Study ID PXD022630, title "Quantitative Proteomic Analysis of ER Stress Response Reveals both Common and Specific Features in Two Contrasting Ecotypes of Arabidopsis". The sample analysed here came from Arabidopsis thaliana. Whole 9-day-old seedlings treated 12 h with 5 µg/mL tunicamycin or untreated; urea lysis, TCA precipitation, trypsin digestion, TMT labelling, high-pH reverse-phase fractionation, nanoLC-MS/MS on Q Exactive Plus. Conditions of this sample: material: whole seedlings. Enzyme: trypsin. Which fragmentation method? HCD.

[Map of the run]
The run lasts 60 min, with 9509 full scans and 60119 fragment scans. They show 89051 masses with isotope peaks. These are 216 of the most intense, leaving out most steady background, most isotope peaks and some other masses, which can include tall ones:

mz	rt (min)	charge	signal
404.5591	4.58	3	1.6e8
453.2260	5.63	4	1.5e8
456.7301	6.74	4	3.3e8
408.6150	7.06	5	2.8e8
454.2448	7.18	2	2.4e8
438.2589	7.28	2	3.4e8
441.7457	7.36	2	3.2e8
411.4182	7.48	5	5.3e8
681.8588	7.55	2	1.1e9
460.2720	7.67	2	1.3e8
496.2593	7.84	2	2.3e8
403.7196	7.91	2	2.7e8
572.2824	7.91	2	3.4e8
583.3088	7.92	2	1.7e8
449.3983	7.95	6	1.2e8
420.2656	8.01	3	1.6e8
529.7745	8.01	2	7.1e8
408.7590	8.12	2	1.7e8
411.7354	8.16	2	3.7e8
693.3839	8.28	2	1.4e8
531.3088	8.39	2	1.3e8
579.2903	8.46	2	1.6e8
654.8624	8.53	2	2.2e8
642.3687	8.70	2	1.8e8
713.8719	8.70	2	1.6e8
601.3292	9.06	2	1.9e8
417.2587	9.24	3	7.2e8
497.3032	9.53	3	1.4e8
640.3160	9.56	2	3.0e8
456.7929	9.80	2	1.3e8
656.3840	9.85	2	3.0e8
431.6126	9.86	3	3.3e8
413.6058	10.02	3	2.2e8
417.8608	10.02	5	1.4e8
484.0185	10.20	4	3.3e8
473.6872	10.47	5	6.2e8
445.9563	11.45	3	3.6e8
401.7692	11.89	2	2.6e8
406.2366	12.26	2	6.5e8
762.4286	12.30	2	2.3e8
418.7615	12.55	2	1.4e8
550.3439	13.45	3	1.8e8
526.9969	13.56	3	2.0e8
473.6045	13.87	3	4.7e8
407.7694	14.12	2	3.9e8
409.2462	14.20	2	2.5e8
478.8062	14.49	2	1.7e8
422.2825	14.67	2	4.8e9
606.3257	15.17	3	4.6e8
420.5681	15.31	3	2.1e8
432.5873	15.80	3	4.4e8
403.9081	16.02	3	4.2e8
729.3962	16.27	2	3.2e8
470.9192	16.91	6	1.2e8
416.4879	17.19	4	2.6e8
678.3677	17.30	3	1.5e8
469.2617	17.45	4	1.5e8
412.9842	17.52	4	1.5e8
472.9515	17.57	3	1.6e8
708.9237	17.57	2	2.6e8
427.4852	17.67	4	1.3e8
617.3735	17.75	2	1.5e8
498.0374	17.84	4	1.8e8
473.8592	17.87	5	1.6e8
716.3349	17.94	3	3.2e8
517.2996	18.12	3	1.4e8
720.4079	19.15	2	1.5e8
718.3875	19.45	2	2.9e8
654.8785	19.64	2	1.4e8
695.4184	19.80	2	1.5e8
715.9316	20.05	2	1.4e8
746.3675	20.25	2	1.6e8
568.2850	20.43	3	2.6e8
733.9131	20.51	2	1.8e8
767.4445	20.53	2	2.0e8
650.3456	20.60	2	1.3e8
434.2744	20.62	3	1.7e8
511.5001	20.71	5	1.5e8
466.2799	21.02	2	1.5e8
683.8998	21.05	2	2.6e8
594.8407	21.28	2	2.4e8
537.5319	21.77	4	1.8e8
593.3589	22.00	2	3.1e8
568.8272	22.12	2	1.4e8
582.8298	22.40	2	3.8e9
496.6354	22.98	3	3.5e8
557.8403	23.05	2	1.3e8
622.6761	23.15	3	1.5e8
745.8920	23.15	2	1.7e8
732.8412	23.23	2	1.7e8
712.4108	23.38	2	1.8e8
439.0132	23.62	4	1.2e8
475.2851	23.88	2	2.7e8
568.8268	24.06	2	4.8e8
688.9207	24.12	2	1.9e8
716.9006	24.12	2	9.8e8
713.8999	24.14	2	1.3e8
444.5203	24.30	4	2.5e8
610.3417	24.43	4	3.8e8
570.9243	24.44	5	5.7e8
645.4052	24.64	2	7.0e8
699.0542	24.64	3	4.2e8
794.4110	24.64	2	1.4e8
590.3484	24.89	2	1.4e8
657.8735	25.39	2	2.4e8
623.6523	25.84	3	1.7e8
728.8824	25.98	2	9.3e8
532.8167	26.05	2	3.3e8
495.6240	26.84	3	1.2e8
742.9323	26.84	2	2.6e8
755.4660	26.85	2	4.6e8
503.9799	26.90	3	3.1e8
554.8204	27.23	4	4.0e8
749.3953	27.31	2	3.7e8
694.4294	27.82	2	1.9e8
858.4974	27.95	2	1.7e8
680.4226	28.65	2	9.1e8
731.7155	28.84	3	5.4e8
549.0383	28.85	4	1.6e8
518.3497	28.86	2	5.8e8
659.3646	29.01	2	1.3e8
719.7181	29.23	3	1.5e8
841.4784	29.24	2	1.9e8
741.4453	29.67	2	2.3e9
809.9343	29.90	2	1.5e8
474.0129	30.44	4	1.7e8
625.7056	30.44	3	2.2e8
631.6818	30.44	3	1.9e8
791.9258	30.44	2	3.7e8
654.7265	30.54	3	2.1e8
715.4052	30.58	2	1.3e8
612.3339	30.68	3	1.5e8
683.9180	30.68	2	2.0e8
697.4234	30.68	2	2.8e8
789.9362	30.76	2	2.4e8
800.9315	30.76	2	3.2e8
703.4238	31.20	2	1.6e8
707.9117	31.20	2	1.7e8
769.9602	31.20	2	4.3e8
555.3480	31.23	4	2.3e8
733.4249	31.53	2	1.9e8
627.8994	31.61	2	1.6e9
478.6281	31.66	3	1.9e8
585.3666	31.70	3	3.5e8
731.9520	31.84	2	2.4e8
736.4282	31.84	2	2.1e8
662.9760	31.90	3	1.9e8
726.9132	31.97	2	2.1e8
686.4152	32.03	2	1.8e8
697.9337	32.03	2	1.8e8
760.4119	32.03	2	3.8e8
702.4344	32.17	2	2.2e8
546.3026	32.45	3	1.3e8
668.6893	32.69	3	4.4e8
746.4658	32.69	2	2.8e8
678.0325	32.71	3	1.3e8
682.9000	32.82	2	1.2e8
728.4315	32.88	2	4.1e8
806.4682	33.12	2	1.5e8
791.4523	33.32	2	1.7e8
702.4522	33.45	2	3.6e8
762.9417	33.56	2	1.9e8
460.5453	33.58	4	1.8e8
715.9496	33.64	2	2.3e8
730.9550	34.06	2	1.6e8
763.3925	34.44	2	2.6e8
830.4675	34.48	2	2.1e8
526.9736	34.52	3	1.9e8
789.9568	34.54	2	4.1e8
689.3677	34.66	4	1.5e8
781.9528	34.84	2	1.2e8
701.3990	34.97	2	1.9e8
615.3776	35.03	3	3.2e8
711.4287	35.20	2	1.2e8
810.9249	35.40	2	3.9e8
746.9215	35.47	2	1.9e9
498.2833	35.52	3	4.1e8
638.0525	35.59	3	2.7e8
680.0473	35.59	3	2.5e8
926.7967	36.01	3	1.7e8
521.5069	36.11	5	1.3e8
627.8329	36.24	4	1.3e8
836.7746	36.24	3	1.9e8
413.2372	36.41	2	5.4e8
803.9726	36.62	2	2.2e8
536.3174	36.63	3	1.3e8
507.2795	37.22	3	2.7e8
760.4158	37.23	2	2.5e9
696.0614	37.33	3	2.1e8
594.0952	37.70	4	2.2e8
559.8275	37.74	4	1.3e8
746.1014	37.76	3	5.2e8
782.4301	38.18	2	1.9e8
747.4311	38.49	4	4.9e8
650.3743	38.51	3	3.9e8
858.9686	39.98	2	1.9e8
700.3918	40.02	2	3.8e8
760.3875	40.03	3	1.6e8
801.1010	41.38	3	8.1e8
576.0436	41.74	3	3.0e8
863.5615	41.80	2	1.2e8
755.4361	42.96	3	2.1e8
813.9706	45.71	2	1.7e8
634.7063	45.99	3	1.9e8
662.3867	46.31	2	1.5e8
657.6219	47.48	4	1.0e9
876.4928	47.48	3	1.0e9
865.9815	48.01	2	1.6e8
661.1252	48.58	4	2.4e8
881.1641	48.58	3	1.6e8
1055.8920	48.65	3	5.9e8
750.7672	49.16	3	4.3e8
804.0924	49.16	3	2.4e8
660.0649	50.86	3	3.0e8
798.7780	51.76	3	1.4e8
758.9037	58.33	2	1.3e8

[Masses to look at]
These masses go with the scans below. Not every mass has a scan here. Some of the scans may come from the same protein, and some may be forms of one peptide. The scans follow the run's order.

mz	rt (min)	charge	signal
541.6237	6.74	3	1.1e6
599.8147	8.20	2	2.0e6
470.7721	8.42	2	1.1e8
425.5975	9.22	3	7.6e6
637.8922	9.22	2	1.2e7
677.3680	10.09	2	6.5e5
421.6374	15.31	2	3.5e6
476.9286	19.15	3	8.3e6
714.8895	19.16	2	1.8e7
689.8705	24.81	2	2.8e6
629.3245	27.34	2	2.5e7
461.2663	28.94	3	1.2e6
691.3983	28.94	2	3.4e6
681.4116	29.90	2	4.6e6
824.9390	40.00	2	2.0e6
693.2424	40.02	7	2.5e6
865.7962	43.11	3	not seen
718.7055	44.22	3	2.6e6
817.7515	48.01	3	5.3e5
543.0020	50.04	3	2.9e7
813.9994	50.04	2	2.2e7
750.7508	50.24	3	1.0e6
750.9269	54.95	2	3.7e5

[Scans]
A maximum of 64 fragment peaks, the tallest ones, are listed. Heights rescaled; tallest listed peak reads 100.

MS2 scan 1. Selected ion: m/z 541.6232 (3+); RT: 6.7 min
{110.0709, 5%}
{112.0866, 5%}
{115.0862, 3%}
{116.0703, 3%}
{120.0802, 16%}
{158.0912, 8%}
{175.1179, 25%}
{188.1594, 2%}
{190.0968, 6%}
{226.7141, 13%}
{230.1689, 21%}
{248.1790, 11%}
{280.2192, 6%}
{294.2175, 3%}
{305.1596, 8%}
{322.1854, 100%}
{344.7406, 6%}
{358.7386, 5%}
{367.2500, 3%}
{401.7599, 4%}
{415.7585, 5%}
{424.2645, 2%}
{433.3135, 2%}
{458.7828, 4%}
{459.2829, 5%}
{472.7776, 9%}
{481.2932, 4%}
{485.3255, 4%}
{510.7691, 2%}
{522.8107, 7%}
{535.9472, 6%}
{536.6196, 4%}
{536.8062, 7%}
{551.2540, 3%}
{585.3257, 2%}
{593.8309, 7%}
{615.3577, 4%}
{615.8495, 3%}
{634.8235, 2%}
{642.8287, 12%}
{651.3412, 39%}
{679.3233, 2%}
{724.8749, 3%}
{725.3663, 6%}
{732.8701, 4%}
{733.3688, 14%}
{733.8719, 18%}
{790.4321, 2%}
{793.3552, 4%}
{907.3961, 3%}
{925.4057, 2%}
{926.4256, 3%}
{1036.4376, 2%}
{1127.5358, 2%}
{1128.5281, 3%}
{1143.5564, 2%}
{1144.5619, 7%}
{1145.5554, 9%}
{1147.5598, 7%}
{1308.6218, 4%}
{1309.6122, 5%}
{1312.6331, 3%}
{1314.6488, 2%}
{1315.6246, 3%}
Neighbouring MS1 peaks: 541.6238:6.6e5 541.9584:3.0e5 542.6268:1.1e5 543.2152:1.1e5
Marked peaks: 112.0866 (R-NH3 immonium), 120.0802 (F immonium), 158.0912 (y1-NH3), 175.1179 (y1), 230.1689 (whole tag), 294.2175 (b1^2), 305.1596 (y2-NH3), 322.1854 (y2), 358.7386 (b2^2), 415.7585 (b3^2), 472.7776 (b4^2), 535.9472 (precursor-NH3^3), 536.8062 (b5^2), 551.2540 (y4), 593.8309 (b6^2), 642.8287 (b7-NH3^2), 651.3412 (b7^2), 724.8749 (b8^2), 725.3663 (b8^2 iso1), 793.3552 (y6), 907.3961 (y7), 1036.4376 (y8)
Rank 1: (+229.16)-K(+229.16)ENNQNDFR 0.99

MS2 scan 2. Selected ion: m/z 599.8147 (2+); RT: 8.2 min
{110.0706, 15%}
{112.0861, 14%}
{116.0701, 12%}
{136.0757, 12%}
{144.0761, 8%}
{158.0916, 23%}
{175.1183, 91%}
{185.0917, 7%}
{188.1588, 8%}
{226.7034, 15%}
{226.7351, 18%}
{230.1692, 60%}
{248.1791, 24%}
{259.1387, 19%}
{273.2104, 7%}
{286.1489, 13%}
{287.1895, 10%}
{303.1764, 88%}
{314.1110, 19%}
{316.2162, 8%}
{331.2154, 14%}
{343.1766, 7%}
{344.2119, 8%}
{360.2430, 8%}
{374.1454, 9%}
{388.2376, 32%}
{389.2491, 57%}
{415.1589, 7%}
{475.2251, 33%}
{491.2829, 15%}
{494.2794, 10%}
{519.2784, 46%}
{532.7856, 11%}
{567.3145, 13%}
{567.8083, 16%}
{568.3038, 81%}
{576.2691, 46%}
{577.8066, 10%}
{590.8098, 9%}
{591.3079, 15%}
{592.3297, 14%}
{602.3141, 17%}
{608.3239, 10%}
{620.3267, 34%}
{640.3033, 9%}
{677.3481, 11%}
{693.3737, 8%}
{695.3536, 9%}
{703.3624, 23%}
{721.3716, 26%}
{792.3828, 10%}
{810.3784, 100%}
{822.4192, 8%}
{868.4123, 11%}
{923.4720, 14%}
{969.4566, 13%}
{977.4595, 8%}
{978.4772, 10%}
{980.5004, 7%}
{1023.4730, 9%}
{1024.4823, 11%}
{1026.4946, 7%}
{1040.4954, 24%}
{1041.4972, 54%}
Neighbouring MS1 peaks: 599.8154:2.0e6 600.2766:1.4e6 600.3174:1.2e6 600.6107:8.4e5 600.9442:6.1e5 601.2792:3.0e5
Marked peaks: 112.0861 (R-NH3 immonium), 136.0757 (Y immonium), 158.0916 (y1-NH3), 175.1183 (y1), 230.1692 (whole tag), 259.1387 (y2-NH3), 331.2154 (b1), 389.2491 (y3), 494.2794 (b2), 590.8098 (precursor-H2O^2), 591.3079 (y5), 608.3239 (b3), 677.3481 (b4-H2O), 695.3536 (b4), 810.3784 (b5), 868.4123 (y7), 923.4720 (b6)
Rank 1: (+229.16)-TYNSDITR 0.99

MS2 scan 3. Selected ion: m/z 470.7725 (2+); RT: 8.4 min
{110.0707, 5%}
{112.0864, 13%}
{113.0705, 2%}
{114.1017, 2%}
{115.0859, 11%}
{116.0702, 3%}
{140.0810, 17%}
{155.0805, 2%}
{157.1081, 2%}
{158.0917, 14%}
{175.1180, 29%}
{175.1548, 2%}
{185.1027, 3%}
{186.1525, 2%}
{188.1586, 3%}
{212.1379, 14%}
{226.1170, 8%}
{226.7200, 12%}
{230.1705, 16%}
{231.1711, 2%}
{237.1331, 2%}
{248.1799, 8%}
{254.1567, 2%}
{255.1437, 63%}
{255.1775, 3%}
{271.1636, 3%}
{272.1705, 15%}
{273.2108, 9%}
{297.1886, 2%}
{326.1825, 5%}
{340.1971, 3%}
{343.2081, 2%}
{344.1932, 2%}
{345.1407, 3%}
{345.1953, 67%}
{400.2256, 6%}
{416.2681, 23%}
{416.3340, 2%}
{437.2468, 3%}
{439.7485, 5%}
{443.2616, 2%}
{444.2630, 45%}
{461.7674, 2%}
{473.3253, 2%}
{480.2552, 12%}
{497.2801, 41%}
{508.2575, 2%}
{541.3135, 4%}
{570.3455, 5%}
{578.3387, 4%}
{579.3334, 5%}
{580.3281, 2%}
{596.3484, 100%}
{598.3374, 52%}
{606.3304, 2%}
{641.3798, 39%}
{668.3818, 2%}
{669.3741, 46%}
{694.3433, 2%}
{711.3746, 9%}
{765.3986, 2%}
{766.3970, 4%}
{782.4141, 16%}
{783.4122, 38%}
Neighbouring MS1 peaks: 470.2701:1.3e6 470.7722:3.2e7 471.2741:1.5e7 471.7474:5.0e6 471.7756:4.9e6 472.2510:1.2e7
Marked peaks: 112.0864 (R-NH3 immonium), 155.0805 (int PG), 157.1081 (y1-H2O), 158.0917 (y1-NH3), 175.1180 (y1), 226.1170 (int PGA), 230.1705 (whole tag), 231.1711 (whole tag iso1), 254.1567 (y2-H2O), 255.1437 (y2-NH3), 272.1705 (y2), 326.1825 (y3-NH3), 343.2081 (y3), 345.1953 (b1), 400.2256 (y4), 416.2681 (a2), 444.2630 (b2), 461.7674 (precursor-H2O^2), 480.2552 (y5-NH3), 497.2801 (y5), 541.3135 (b3), 570.3455 (a4), 580.3281 (b4-H2O), 596.3484 (y6), 598.3374 (b4), 641.3798 (a5), 669.3741 (b5)
Rank 1: (+229.16)-DVPGAPR 0.99

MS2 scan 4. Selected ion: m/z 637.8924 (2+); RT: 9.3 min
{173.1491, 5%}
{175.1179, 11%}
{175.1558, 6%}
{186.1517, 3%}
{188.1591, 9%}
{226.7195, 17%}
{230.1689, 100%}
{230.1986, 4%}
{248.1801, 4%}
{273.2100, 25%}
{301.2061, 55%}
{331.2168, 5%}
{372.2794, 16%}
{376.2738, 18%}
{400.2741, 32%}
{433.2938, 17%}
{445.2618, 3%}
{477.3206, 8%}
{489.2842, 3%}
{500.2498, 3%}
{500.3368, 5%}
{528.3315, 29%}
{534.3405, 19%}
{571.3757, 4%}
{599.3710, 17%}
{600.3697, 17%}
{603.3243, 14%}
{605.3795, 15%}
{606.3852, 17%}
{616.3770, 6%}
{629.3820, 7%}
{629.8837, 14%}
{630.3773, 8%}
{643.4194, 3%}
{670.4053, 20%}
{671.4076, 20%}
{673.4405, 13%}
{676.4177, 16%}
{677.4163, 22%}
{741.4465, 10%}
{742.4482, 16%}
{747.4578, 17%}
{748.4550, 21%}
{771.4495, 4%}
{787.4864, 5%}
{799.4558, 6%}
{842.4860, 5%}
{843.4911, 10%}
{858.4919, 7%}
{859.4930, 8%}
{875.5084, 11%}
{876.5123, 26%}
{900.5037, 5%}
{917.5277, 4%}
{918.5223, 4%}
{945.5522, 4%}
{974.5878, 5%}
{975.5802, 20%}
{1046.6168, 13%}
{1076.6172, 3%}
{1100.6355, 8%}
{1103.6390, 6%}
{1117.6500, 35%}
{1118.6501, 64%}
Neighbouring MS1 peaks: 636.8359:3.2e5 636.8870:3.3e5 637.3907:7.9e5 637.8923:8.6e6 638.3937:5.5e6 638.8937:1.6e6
Marked peaks: 230.1689 (whole tag), 273.2100 (a1), 301.2061 (b1), 372.2794 (a2), 376.2738 (y1), 400.2741 (b2), 433.2938 (y2), 500.3368 (a3), 528.3315 (b3), 534.3405 (y3), 571.3757 (a4), 599.3710 (b4), 605.3795 (y4), 629.3820 (precursor-NH3^2), 670.4053 (b5), 676.4177 (y5), 741.4465 (b6), 747.4578 (y6), 842.4860 (b7), 858.4919 (y7-NH3), 875.5084 (y7), 974.5878 (y8)
Rank 1: (+229.16)-AVQAAATGK(+229.16) 0.99

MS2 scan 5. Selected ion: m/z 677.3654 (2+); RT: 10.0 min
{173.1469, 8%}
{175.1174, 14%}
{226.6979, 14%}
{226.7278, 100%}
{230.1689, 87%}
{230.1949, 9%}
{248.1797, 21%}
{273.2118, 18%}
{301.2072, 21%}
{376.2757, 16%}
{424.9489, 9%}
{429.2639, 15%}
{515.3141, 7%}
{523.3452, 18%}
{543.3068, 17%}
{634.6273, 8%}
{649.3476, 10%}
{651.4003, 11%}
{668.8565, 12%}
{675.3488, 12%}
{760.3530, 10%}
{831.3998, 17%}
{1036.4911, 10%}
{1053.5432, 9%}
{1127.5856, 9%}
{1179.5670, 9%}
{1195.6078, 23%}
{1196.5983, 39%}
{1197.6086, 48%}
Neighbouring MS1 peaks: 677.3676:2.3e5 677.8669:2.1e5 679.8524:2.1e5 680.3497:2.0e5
Marked peaks: 230.1689 (whole tag), 273.2118 (a1), 301.2072 (b1), 376.2757 (y1), 429.2639 (b2), 515.3141 (a3), 523.3452 (y2), 543.3068 (b3), 651.4003 (y4), 668.8565 (precursor-NH3^2), 760.3530 (b5), 831.3998 (b6), 1036.4911 (y7-NH3), 1053.5432 (y7)
Rank 1: (+229.16)-AQNC(+57.02)GAFK(+229.16) 0.99

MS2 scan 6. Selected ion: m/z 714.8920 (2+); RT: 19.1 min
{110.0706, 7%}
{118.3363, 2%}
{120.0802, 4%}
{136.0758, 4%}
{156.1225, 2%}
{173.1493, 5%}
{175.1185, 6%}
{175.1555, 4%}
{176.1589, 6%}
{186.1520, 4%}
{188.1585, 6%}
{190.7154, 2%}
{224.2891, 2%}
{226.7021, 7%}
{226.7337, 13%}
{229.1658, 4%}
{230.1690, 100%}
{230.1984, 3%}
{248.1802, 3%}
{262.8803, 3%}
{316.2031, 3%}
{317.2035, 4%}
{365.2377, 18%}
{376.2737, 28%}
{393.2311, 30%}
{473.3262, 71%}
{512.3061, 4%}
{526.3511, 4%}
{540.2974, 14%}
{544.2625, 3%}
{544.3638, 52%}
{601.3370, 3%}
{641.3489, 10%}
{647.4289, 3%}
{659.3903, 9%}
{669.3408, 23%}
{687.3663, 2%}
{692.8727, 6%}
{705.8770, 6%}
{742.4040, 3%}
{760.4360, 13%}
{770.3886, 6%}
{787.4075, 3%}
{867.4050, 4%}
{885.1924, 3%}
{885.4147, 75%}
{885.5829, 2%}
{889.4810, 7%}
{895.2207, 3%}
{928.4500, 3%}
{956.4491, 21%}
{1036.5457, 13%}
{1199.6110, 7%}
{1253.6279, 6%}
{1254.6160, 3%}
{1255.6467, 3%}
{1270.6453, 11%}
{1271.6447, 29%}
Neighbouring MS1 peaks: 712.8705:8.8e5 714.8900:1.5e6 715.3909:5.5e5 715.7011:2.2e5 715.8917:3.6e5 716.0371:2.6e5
Marked peaks: 120.0802 (F immonium), 136.0758 (Y immonium), 230.1690 (whole tag), 365.2377 (a1), 376.2737 (y1), 393.2311 (b1), 473.3262 (y2), 512.3061 (a2), 526.3511 (y3-H2O), 540.2974 (b2), 544.3638 (y3), 641.3489 (a3), 659.3903 (y4), 669.3408 (b3), 705.8770 (precursor-H2O^2), 742.4040 (a4), 760.4360 (y5), 770.3886 (b4), 867.4050 (b5-H2O), 885.4147 (b5), 889.4810 (y6), 928.4500 (a6), 956.4491 (b6), 1036.5457 (y7)
Rank 1: (+229.16)-YFETDAPK(+229.16) 0.99

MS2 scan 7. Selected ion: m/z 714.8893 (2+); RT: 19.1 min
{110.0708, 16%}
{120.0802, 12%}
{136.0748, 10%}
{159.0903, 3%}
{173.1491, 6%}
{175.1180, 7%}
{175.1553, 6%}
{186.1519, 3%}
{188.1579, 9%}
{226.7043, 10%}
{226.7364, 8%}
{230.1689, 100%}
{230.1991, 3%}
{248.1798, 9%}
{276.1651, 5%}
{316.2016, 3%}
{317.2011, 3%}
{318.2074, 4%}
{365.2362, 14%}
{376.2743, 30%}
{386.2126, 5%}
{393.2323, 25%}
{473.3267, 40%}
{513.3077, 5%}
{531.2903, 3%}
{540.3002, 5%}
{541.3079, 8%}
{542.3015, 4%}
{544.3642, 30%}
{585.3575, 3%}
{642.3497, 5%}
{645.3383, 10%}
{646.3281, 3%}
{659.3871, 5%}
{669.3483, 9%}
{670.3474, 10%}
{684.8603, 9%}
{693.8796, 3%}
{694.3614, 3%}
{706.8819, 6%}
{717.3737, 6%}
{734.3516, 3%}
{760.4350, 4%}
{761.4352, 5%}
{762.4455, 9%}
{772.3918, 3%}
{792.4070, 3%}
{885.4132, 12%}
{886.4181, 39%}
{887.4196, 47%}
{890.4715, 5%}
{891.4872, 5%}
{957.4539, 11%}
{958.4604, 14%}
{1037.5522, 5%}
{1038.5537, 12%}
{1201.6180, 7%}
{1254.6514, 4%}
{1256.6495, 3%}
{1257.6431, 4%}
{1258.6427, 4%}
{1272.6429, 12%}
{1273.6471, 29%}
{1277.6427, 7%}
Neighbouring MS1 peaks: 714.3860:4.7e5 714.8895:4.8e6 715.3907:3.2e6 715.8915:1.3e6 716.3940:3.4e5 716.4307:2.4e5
Same precursor as scan 6 and at about the same time. The peaks in common include scan 6's b2, b3, b5, y1, y2, y3, y4 and y5.
Marked peaks: 120.0802 (F immonium), 136.0748 (Y immonium), 230.1689 (whole tag), 365.2362 (a1), 376.2743 (y1), 393.2323 (b1), 473.3267 (y2), 540.3002 (b2), 544.3642 (y3), 659.3871 (y4), 669.3483 (b3), 760.4350 (y5), 885.4132 (b5)
Rank 1: (+229.16)-YFETDAPK(+229.16) 0.99

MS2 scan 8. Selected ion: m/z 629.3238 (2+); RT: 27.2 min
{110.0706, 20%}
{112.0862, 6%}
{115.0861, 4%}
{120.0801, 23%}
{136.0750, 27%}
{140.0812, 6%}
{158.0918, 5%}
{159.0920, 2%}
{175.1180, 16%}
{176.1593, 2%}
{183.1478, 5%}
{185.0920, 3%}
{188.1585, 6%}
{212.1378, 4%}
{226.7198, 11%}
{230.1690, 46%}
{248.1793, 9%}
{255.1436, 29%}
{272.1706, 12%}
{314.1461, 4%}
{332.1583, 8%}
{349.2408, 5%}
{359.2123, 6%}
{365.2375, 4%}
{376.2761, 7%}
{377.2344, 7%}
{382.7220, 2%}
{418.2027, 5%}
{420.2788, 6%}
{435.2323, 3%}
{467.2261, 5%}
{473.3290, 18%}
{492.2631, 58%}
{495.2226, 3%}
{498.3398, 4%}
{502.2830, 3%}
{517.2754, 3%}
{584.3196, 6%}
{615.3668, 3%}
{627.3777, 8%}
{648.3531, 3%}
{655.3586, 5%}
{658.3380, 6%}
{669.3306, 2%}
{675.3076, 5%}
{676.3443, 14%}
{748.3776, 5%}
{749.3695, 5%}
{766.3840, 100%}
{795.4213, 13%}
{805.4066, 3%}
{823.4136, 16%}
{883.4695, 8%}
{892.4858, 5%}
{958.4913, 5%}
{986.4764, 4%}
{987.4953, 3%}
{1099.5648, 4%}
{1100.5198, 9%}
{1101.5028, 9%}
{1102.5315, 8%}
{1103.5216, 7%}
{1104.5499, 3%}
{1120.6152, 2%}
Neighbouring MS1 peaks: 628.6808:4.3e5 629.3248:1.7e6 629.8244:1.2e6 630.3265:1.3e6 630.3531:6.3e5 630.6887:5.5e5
Marked peaks: 112.0862 (R-NH3 immonium), 120.0801 (F immonium), 136.0750 (Y immonium), 158.0918 (y1-NH3), 175.1180 (y1), 185.0920 (int PS), 230.1690 (whole tag), 255.1436 (y2-NH3), 272.1706 (y2), 314.1461 (int PSF-H2O), 332.1583 (int PSF), 349.2408 (a1), 377.2344 (b1), 418.2027 (y3-NH3), 435.2323 (y3), 492.2631 (b2), 495.2226 (int PSFY), 648.3531 (a4), 658.3380 (b4-H2O), 669.3306 (y5), 676.3443 (b4), 748.3776 (y6-H2O), 749.3695 (y6-H2O iso1), 766.3840 (y6), 795.4213 (a5), 805.4066 (b5-H2O), 823.4136 (b5), 958.4913 (a6), 986.4764 (b6), 987.4953 (b6 iso1)
Rank 1: (+229.16)-FDPSFYPR 0.99

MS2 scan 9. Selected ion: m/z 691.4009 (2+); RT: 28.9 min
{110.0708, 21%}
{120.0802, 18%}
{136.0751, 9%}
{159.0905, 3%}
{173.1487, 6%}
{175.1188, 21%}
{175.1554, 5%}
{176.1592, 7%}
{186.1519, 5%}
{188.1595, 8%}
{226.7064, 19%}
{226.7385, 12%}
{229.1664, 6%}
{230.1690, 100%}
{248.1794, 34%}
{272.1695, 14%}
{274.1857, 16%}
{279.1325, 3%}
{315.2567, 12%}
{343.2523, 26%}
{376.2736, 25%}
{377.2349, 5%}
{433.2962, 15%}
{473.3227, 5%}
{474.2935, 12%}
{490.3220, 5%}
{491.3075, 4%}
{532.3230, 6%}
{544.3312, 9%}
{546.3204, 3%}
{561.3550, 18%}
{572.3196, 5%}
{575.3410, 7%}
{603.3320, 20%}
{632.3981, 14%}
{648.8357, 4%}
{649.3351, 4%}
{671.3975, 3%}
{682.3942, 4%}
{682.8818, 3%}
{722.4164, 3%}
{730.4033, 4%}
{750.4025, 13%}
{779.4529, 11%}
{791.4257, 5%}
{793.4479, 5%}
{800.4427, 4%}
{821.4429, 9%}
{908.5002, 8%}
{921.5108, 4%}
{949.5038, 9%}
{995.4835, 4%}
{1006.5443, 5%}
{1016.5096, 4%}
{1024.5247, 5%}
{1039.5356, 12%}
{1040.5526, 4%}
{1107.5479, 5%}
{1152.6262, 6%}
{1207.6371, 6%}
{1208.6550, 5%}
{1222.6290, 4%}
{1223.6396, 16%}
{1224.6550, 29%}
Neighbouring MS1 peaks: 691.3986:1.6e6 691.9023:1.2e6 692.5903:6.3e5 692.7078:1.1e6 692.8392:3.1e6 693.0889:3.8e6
Marked peaks: 120.0802 (F immonium), 230.1690 (whole tag), 315.2567 (a1), 343.2523 (b1), 376.2736 (y1), 433.2962 (y2), 474.2935 (b2), 544.3312 (y3-NH3), 561.3550 (y3), 575.3410 (a3), 603.3320 (b3), 632.3981 (y4), 682.3942 (precursor-H2O^2), 682.8818 (precursor-NH3^2), 722.4164 (a4), 750.4025 (b4), 779.4529 (y5), 793.4479 (a5), 821.4429 (b5), 908.5002 (y6), 921.5108 (a6), 949.5038 (b6), 1039.5356 (y7), 1040.5526 (y7 iso1)
Rank 1: (+229.16)-LMEFAQGK(+229.16) 0.90

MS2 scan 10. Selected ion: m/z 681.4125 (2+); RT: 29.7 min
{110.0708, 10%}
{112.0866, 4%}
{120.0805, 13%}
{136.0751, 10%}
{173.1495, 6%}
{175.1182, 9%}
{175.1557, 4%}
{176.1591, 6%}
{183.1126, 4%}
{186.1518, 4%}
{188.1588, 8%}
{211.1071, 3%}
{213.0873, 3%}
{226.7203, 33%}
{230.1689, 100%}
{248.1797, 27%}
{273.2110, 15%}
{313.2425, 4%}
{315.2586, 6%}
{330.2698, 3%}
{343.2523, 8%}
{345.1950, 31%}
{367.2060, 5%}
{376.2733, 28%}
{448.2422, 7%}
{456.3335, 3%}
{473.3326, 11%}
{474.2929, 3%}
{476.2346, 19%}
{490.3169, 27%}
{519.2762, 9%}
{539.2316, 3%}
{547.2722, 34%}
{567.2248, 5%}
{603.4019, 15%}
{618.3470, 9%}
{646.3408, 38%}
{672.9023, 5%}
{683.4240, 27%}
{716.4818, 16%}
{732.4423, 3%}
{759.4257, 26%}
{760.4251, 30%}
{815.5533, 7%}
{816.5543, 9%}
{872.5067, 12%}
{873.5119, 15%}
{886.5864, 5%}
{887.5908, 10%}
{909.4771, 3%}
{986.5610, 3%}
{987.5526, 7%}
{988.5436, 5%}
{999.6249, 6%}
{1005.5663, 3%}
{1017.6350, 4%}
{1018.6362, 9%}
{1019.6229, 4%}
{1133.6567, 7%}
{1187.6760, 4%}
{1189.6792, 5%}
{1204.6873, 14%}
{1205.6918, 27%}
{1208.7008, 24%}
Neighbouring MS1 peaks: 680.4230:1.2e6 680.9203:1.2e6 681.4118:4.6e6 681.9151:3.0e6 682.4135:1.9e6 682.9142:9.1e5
Marked peaks: 230.1689 (whole tag), 345.1950 (b1), 376.2733 (y1), 448.2422 (a2), 476.2346 (b2), 490.3169 (y2), 519.2762 (a3), 547.2722 (b3), 603.4019 (y3), 618.3470 (a4), 646.3408 (b4), 672.9023 (precursor-NH3^2), 716.4818 (y4), 759.4257 (b5), 815.5533 (y5), 872.5067 (b6), 886.5864 (y6), 986.5610 (b7), 1017.6350 (y7)
Rank 1: (+229.16)-DMAVLINK(+229.16) 0.99

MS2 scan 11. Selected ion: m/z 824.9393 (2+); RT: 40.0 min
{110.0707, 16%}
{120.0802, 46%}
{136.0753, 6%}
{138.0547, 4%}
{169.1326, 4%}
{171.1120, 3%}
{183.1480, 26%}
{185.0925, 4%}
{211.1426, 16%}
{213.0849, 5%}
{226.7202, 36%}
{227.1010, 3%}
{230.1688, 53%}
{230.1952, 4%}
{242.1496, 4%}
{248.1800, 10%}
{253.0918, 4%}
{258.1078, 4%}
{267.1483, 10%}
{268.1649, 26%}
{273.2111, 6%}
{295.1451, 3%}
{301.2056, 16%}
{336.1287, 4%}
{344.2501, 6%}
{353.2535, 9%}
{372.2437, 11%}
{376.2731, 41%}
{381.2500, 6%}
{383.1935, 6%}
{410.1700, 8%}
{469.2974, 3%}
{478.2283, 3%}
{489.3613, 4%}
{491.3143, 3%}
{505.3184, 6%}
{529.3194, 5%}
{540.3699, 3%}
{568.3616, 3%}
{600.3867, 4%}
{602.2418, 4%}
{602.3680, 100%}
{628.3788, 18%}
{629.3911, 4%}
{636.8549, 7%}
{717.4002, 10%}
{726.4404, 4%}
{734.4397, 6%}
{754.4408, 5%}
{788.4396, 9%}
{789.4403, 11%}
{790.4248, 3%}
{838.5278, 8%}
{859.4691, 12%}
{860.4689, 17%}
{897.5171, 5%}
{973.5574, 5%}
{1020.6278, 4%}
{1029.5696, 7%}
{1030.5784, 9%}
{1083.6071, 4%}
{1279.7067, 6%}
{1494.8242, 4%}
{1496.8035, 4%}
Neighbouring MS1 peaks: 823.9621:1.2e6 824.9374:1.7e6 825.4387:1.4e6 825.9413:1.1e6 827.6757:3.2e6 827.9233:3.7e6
Marked peaks: 120.0802 (F immonium), 230.1688 (whole tag), 242.1496 (int GLA), 258.1078 (int AAD), 267.1483 (a2), 268.1649 (int PLG), 295.1451 (b2), 376.2731 (y1), 381.2500 (int PLGL), 383.1935 (int DPLG), 410.1700 (b3), 505.3184 (y2), 602.3680 (y3), 717.4002 (y4), 788.4396 (y5), 790.4248 (b7), 859.4691 (y6), 1029.5696 (y8)
Rank 1: FFDPLGLAADPEK(+229.16) 0.99

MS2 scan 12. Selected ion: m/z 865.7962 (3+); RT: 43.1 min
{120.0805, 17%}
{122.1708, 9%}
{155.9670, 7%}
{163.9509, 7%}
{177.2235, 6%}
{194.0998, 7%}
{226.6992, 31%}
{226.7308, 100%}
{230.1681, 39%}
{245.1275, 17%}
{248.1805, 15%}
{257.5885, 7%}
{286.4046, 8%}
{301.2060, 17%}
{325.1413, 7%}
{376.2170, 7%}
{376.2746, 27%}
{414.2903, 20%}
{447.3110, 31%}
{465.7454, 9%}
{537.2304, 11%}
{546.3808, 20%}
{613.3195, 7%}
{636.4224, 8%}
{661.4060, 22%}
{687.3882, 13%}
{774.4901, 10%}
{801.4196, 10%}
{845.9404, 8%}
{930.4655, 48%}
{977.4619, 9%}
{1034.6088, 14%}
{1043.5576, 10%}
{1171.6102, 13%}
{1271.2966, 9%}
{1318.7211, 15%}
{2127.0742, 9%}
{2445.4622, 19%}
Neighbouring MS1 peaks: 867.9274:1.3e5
Marked peaks: 120.0805 (F immonium), 230.1681 (whole tag), 301.2060 (b1), 376.2746 (y1), 447.3110 (y2), 546.3808 (y3), 661.4060 (y4), 687.3882 (b5), 774.4901 (y5), 801.4196 (b6), 930.4655 (b7), 1043.5576 (b8), 1171.6102 (b9)
Rank 1: (+229.16)-AASLDNEIQFVETSSIDVAK(+229.16) 0.99

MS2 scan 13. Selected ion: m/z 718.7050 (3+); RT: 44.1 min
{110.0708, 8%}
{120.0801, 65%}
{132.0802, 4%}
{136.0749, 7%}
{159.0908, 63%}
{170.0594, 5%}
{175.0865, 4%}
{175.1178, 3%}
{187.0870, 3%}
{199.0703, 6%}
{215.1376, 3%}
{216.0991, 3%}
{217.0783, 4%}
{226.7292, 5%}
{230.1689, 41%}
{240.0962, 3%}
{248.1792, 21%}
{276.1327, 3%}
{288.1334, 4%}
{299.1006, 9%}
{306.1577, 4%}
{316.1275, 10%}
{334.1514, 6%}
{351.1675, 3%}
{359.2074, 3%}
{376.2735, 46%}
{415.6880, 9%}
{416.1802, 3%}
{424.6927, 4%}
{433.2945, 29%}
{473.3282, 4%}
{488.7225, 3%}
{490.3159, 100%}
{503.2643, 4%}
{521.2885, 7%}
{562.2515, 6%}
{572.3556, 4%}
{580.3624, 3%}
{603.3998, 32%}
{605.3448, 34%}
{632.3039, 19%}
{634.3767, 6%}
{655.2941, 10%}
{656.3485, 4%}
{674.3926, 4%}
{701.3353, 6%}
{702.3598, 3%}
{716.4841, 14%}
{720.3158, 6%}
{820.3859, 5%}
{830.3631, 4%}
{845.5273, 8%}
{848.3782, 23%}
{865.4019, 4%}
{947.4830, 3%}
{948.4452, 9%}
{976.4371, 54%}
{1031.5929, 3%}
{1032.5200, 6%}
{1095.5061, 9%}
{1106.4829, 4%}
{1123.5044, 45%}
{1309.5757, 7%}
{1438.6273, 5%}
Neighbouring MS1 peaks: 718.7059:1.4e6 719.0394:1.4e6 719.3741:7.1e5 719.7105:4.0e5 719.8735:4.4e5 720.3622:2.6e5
Marked peaks: 120.0801 (F immonium), 159.0908 (W immonium), 199.0703 (int SE-H2O), 217.0783 (int SE), 230.1689 (whole tag), 276.1327 (int QF), 288.1334 (int WE-CO), 306.1577 (int FW-CO), 316.1275 (int WE), 334.1514 (int FW), 359.2074 (b1), 376.2735 (y1), 433.2945 (y2), 490.3159 (y3), 503.2643 (b3), 603.3998 (y4), 632.3039 (b4), 716.4841 (y5), 820.3859 (a6), 830.3631 (b6-H2O), 845.5273 (y6), 848.3782 (b6), 948.4452 (a7), 976.4371 (b7), 1031.5929 (y7), 1095.5061 (a8), 1106.4829 (b8-NH3), 1123.5044 (b8), 1309.5757 (b9), 1438.6273 (b10)
Rank 1: (+229.16)-EGSESEQFWELLGGK(+229.16) 0.99

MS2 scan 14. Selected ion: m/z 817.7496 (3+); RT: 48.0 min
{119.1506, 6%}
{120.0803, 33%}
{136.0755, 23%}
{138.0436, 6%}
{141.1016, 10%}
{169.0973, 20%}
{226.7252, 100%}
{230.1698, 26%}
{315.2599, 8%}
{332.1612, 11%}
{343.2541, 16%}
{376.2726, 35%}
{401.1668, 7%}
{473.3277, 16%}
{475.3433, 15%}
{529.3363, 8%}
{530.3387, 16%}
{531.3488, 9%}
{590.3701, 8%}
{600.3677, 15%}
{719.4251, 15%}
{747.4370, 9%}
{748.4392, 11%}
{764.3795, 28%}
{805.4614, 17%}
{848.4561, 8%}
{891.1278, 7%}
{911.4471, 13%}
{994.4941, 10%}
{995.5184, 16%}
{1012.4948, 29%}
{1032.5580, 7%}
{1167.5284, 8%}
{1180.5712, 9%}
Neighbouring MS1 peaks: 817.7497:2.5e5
Marked peaks: 120.0803 (F immonium), 136.0755 (Y immonium), 141.1016 (int PA-CO), 169.0973 (int PA), 230.1698 (whole tag), 332.1612 (int PAY), 376.2726 (y1), 475.3433 (y2), 590.3701 (y3), 719.4251 (y4), 764.3795 (b6), 848.4561 (y5), 911.4471 (b7), 994.4941 (b8-H2O), 995.5184 (y6), 1012.4948 (b8), 1180.5712 (b10)
Rank 1: (+229.16)-FGGGTDFTPAYIFEEDVK(+229.16) 0.99

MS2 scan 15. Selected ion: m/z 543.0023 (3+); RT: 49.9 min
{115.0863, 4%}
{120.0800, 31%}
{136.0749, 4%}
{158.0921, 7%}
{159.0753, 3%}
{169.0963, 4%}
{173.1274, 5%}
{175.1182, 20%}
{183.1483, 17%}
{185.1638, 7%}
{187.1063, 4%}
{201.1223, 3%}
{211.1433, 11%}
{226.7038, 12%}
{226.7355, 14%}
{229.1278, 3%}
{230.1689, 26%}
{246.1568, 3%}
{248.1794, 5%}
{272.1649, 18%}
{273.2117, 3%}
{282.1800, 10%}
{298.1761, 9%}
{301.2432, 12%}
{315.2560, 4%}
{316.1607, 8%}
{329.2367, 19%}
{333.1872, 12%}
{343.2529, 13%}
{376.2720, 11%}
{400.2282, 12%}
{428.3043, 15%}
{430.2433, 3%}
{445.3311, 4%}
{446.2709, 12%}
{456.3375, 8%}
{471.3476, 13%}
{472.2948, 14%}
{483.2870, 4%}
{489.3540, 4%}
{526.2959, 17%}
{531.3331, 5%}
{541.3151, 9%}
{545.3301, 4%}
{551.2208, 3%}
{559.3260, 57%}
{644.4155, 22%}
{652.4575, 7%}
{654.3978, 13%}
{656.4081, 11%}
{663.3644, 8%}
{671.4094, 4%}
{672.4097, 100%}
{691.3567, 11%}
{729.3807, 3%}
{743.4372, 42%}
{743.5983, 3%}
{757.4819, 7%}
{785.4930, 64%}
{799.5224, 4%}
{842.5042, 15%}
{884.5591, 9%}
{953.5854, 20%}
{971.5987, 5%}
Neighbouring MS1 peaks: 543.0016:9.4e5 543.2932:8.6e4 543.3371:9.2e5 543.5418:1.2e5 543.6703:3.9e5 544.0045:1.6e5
Marked peaks: 158.0921 (y1-NH3), 159.0753 (int SA), 169.0963 (int VS-H2O), 173.1274 (int SI-CO), 175.1182 (y1), 183.1483 (int LP-CO), 187.1063 (int VS), 201.1223 (int SI), 211.1433 (int LP), 229.1278 (y2-NH3), 230.1689 (whole tag), 246.1568 (y2), 272.1649 (y5^2), 298.1761 (int SLP), 315.2560 (a1), 316.1607 (y3-NH3), 333.1872 (y3), 343.2529 (b1), 446.2709 (y4), 472.2948 (b2), 526.2959 (y5-NH3), 531.3331 (a3), 541.3151 (b3-H2O), 559.3260 (b3), 644.4155 (a4), 654.3978 (b4-H2O), 656.4081 (y6), 672.4097 (b4), 743.4372 (y7), 785.4930 (b5), 842.5042 (y8), 884.5591 (b6), 953.5854 (b7-H2O), 971.5987 (b7)
Rank 1: (+229.16)-IESILVSLPLSAR 0.99

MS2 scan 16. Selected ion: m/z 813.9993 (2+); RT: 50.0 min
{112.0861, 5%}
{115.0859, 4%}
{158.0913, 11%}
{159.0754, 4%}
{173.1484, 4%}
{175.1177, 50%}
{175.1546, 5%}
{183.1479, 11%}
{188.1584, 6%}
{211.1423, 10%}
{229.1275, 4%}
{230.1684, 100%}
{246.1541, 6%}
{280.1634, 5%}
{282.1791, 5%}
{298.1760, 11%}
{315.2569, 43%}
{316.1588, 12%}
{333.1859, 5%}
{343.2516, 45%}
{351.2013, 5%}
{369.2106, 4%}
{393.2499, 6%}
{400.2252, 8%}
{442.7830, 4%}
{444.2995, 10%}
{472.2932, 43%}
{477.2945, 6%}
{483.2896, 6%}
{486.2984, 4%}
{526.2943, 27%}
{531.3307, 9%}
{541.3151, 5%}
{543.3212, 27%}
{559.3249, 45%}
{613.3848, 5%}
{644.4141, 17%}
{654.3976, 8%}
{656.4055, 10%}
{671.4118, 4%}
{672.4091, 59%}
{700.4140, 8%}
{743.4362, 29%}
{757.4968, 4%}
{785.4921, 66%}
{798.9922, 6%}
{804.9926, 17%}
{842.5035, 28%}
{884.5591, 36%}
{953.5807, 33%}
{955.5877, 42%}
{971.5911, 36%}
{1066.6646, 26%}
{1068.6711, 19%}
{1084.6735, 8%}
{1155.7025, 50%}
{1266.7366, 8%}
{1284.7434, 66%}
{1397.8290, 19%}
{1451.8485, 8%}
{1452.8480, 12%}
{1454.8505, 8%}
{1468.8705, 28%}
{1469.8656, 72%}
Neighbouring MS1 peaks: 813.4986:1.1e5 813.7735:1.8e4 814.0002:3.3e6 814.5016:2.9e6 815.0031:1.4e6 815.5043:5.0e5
Same neutral mass as scan 15, at another charge and at about the same time. The peaks in common include that scan's b6, b7, y1, y2, y3, y6, y7 and y8.
Marked peaks: 112.0861 (R-NH3 immonium), 158.0913 (y1-NH3), 159.0754 (int SA), 175.1177 (y1), 183.1479 (int LP-CO), 211.1423 (int LP), 229.1275 (y2-NH3), 230.1684 (whole tag), 246.1541 (y2), 280.1634 (int SLP-H2O), 298.1760 (int SLP), 315.2569 (a1), 316.1588 (y3-NH3), 333.1859 (y3), 343.2516 (b1), 369.2106 (int PLSA), 444.2995 (a2), 472.2932 (b2), 526.2943 (y5-NH3), 531.3307 (a3), 541.3151 (b3-H2O), 543.3212 (y5), 559.3249 (b3), 644.4141 (a4), 654.3976 (b4-H2O), 656.4055 (y6), 672.4091 (b4), 743.4362 (y7), 757.4968 (a5), 785.4921 (b5), 804.9926 (precursor-H2O^2), 842.5035 (y8), 884.5591 (b6), 953.5807 (b7-H2O), 955.5877 (y9), 971.5911 (b7), 1066.6646 (b8-H2O), 1068.6711 (y10), 1084.6735 (b8), 1155.7025 (y11), 1266.7366 (y12-H2O), 1284.7434 (y12)
Rank 1: (+229.16)-IESILVSLPLSAR 0.99

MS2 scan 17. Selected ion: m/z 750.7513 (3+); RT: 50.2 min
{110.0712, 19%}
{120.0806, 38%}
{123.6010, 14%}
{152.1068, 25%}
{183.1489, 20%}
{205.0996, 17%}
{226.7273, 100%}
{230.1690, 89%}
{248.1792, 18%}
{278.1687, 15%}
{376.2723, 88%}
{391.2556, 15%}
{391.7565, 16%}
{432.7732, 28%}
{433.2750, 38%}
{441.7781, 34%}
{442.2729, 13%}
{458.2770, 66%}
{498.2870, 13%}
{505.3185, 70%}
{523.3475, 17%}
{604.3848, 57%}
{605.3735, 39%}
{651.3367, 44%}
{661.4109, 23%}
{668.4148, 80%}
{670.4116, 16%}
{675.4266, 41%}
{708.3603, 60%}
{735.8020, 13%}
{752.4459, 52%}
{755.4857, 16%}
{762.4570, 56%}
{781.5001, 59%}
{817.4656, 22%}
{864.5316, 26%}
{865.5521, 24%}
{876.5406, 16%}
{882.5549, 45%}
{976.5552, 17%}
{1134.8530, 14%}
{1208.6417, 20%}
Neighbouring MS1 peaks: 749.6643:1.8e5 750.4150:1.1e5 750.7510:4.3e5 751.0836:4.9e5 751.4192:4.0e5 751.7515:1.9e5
Marked peaks: 230.1690 (whole tag), 376.2723 (y1), 458.2770 (b2), 505.3185 (y2), 604.3848 (y3), 668.4148 (b4), 675.4266 (y4), 762.4570 (y5), 781.5001 (b5), 864.5316 (b6-H2O), 882.5549 (b6), 976.5552 (y7)
Rank 1: (+229.16)-DIPILTMTC(+57.02)TLSAVEK(+229.16) 0.99

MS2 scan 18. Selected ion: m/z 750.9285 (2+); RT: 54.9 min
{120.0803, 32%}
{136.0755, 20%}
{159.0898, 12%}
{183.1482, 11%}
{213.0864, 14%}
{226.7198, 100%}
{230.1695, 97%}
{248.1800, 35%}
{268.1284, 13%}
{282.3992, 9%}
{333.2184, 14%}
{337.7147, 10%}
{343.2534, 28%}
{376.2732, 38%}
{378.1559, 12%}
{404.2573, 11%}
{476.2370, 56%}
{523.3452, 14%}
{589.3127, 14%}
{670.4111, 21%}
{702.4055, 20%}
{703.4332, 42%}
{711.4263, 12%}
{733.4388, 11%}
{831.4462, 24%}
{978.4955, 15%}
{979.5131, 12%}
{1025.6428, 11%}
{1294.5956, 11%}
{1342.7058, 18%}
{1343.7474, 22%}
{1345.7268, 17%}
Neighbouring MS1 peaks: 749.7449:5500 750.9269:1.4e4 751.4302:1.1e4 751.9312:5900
Marked peaks: 120.0803 (F immonium), 230.1695 (whole tag), 333.2184 (a1), 376.2732 (y1), 476.2370 (b2), 523.3452 (y2), 589.3127 (b3), 670.4111 (y3), 702.4055 (b4), 831.4462 (b5), 978.4955 (b6), 979.5131 (b6 iso1), 1025.6428 (y6)
Rank 1: (+229.16)-MDLLEFFK(+229.16) 0.99

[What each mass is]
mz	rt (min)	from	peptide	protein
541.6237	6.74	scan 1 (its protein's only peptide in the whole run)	(+229.16)-K(+229.16)ENNQNDFR	Uncharacterized protein (A0A384KTJ9) (rests on one peptide)
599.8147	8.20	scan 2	(+229.16)-TYNSDITR	VLN4
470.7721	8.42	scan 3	(+229.16)-DVPGAPR	CPX1 (or a close relative)
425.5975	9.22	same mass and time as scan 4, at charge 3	(+229.16)-AVQAAATGK(+229.16)	LHCB4.1 (or a close relative)
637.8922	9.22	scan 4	(+229.16)-AVQAAATGK(+229.16)	LHCB4.1 (or a close relative)
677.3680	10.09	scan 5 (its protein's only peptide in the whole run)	(+229.16)-AQNC(+57.02)GAFK(+229.16)	APO2 (rests on one peptide)
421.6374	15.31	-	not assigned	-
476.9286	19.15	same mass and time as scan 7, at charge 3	(+229.16)-YFETDAPK(+229.16)	CPX1 (or a close relative)
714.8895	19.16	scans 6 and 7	(+229.16)-YFETDAPK(+229.16)	CPX1 (or a close relative)
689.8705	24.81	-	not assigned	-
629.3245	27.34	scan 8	(+229.16)-FDPSFYPR	CPX1
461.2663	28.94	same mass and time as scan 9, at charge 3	(+229.16)-LMEFAQGK(+229.16)	HDA5
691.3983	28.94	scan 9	(+229.16)-LMEFAQGK(+229.16)	HDA5
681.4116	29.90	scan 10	(+229.16)-DMAVLINK(+229.16)	PDIL1-6
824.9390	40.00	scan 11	FFDPLGLAADPEK(+229.16)	LHCB4.1
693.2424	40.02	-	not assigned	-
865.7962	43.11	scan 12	(+229.16)-AASLDNEIQFVETSSIDVAK(+229.16)	PDIL1-6
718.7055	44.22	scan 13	(+229.16)-EGSESEQFWELLGGK(+229.16)	VLN4 (or a close relative)
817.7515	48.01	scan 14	(+229.16)-FGGGTDFTPAYIFEEDVK(+229.16)	CPX1 (or a close relative)
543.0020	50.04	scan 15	(+229.16)-IESILVSLPLSAR	CPX1
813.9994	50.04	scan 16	(+229.16)-IESILVSLPLSAR	CPX1
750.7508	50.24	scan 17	(+229.16)-DIPILTMTC(+57.02)TLSAVEK(+229.16)	HDA5
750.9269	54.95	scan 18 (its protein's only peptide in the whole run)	(+229.16)-MDLLEFFK(+229.16)	ABCI19 (or a close relative) (rests on one peptide)

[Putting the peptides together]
- Scans 2 and 13: 2 peptides of Villin-4 (VLN4, O65570). These scans cover residues 248-255 and 592-606 of its 974 residues. 1 of the peptides could also come from a close relative.
- Scans 3, 6, 7, 8, 14, 15 and 16: 5 peptides of Coproporphyrinogen-III oxidase 1, chloroplastic (CPX1, Q9LR75). These scans cover residues 193-207, 211-228, 241-248 and 347-359 of its 386 residues. 3 of the peptides could also come from a close relative.
- Scans 4 and 11: 2 peptides of Chlorophyll a-b binding protein CP29.1, chloroplastic (LHCB4.1, Q07473). These scans cover residues 222-234 and 257-265 of its 290 residues. 1 of the peptides could also come from a close relative.
- Scans 9 and 17: 2 peptides of Histone deacetylase 5 (HDA5, Q8RX28). These scans cover residues 315-322 and 599-614 of its 660 residues.
- Scans 10 and 12: 2 peptides of Protein disulfide isomerase-like 1-6 (PDIL1-6, Q66GQ3). These scans cover residues 224-243 and 514-521 of its 534 residues.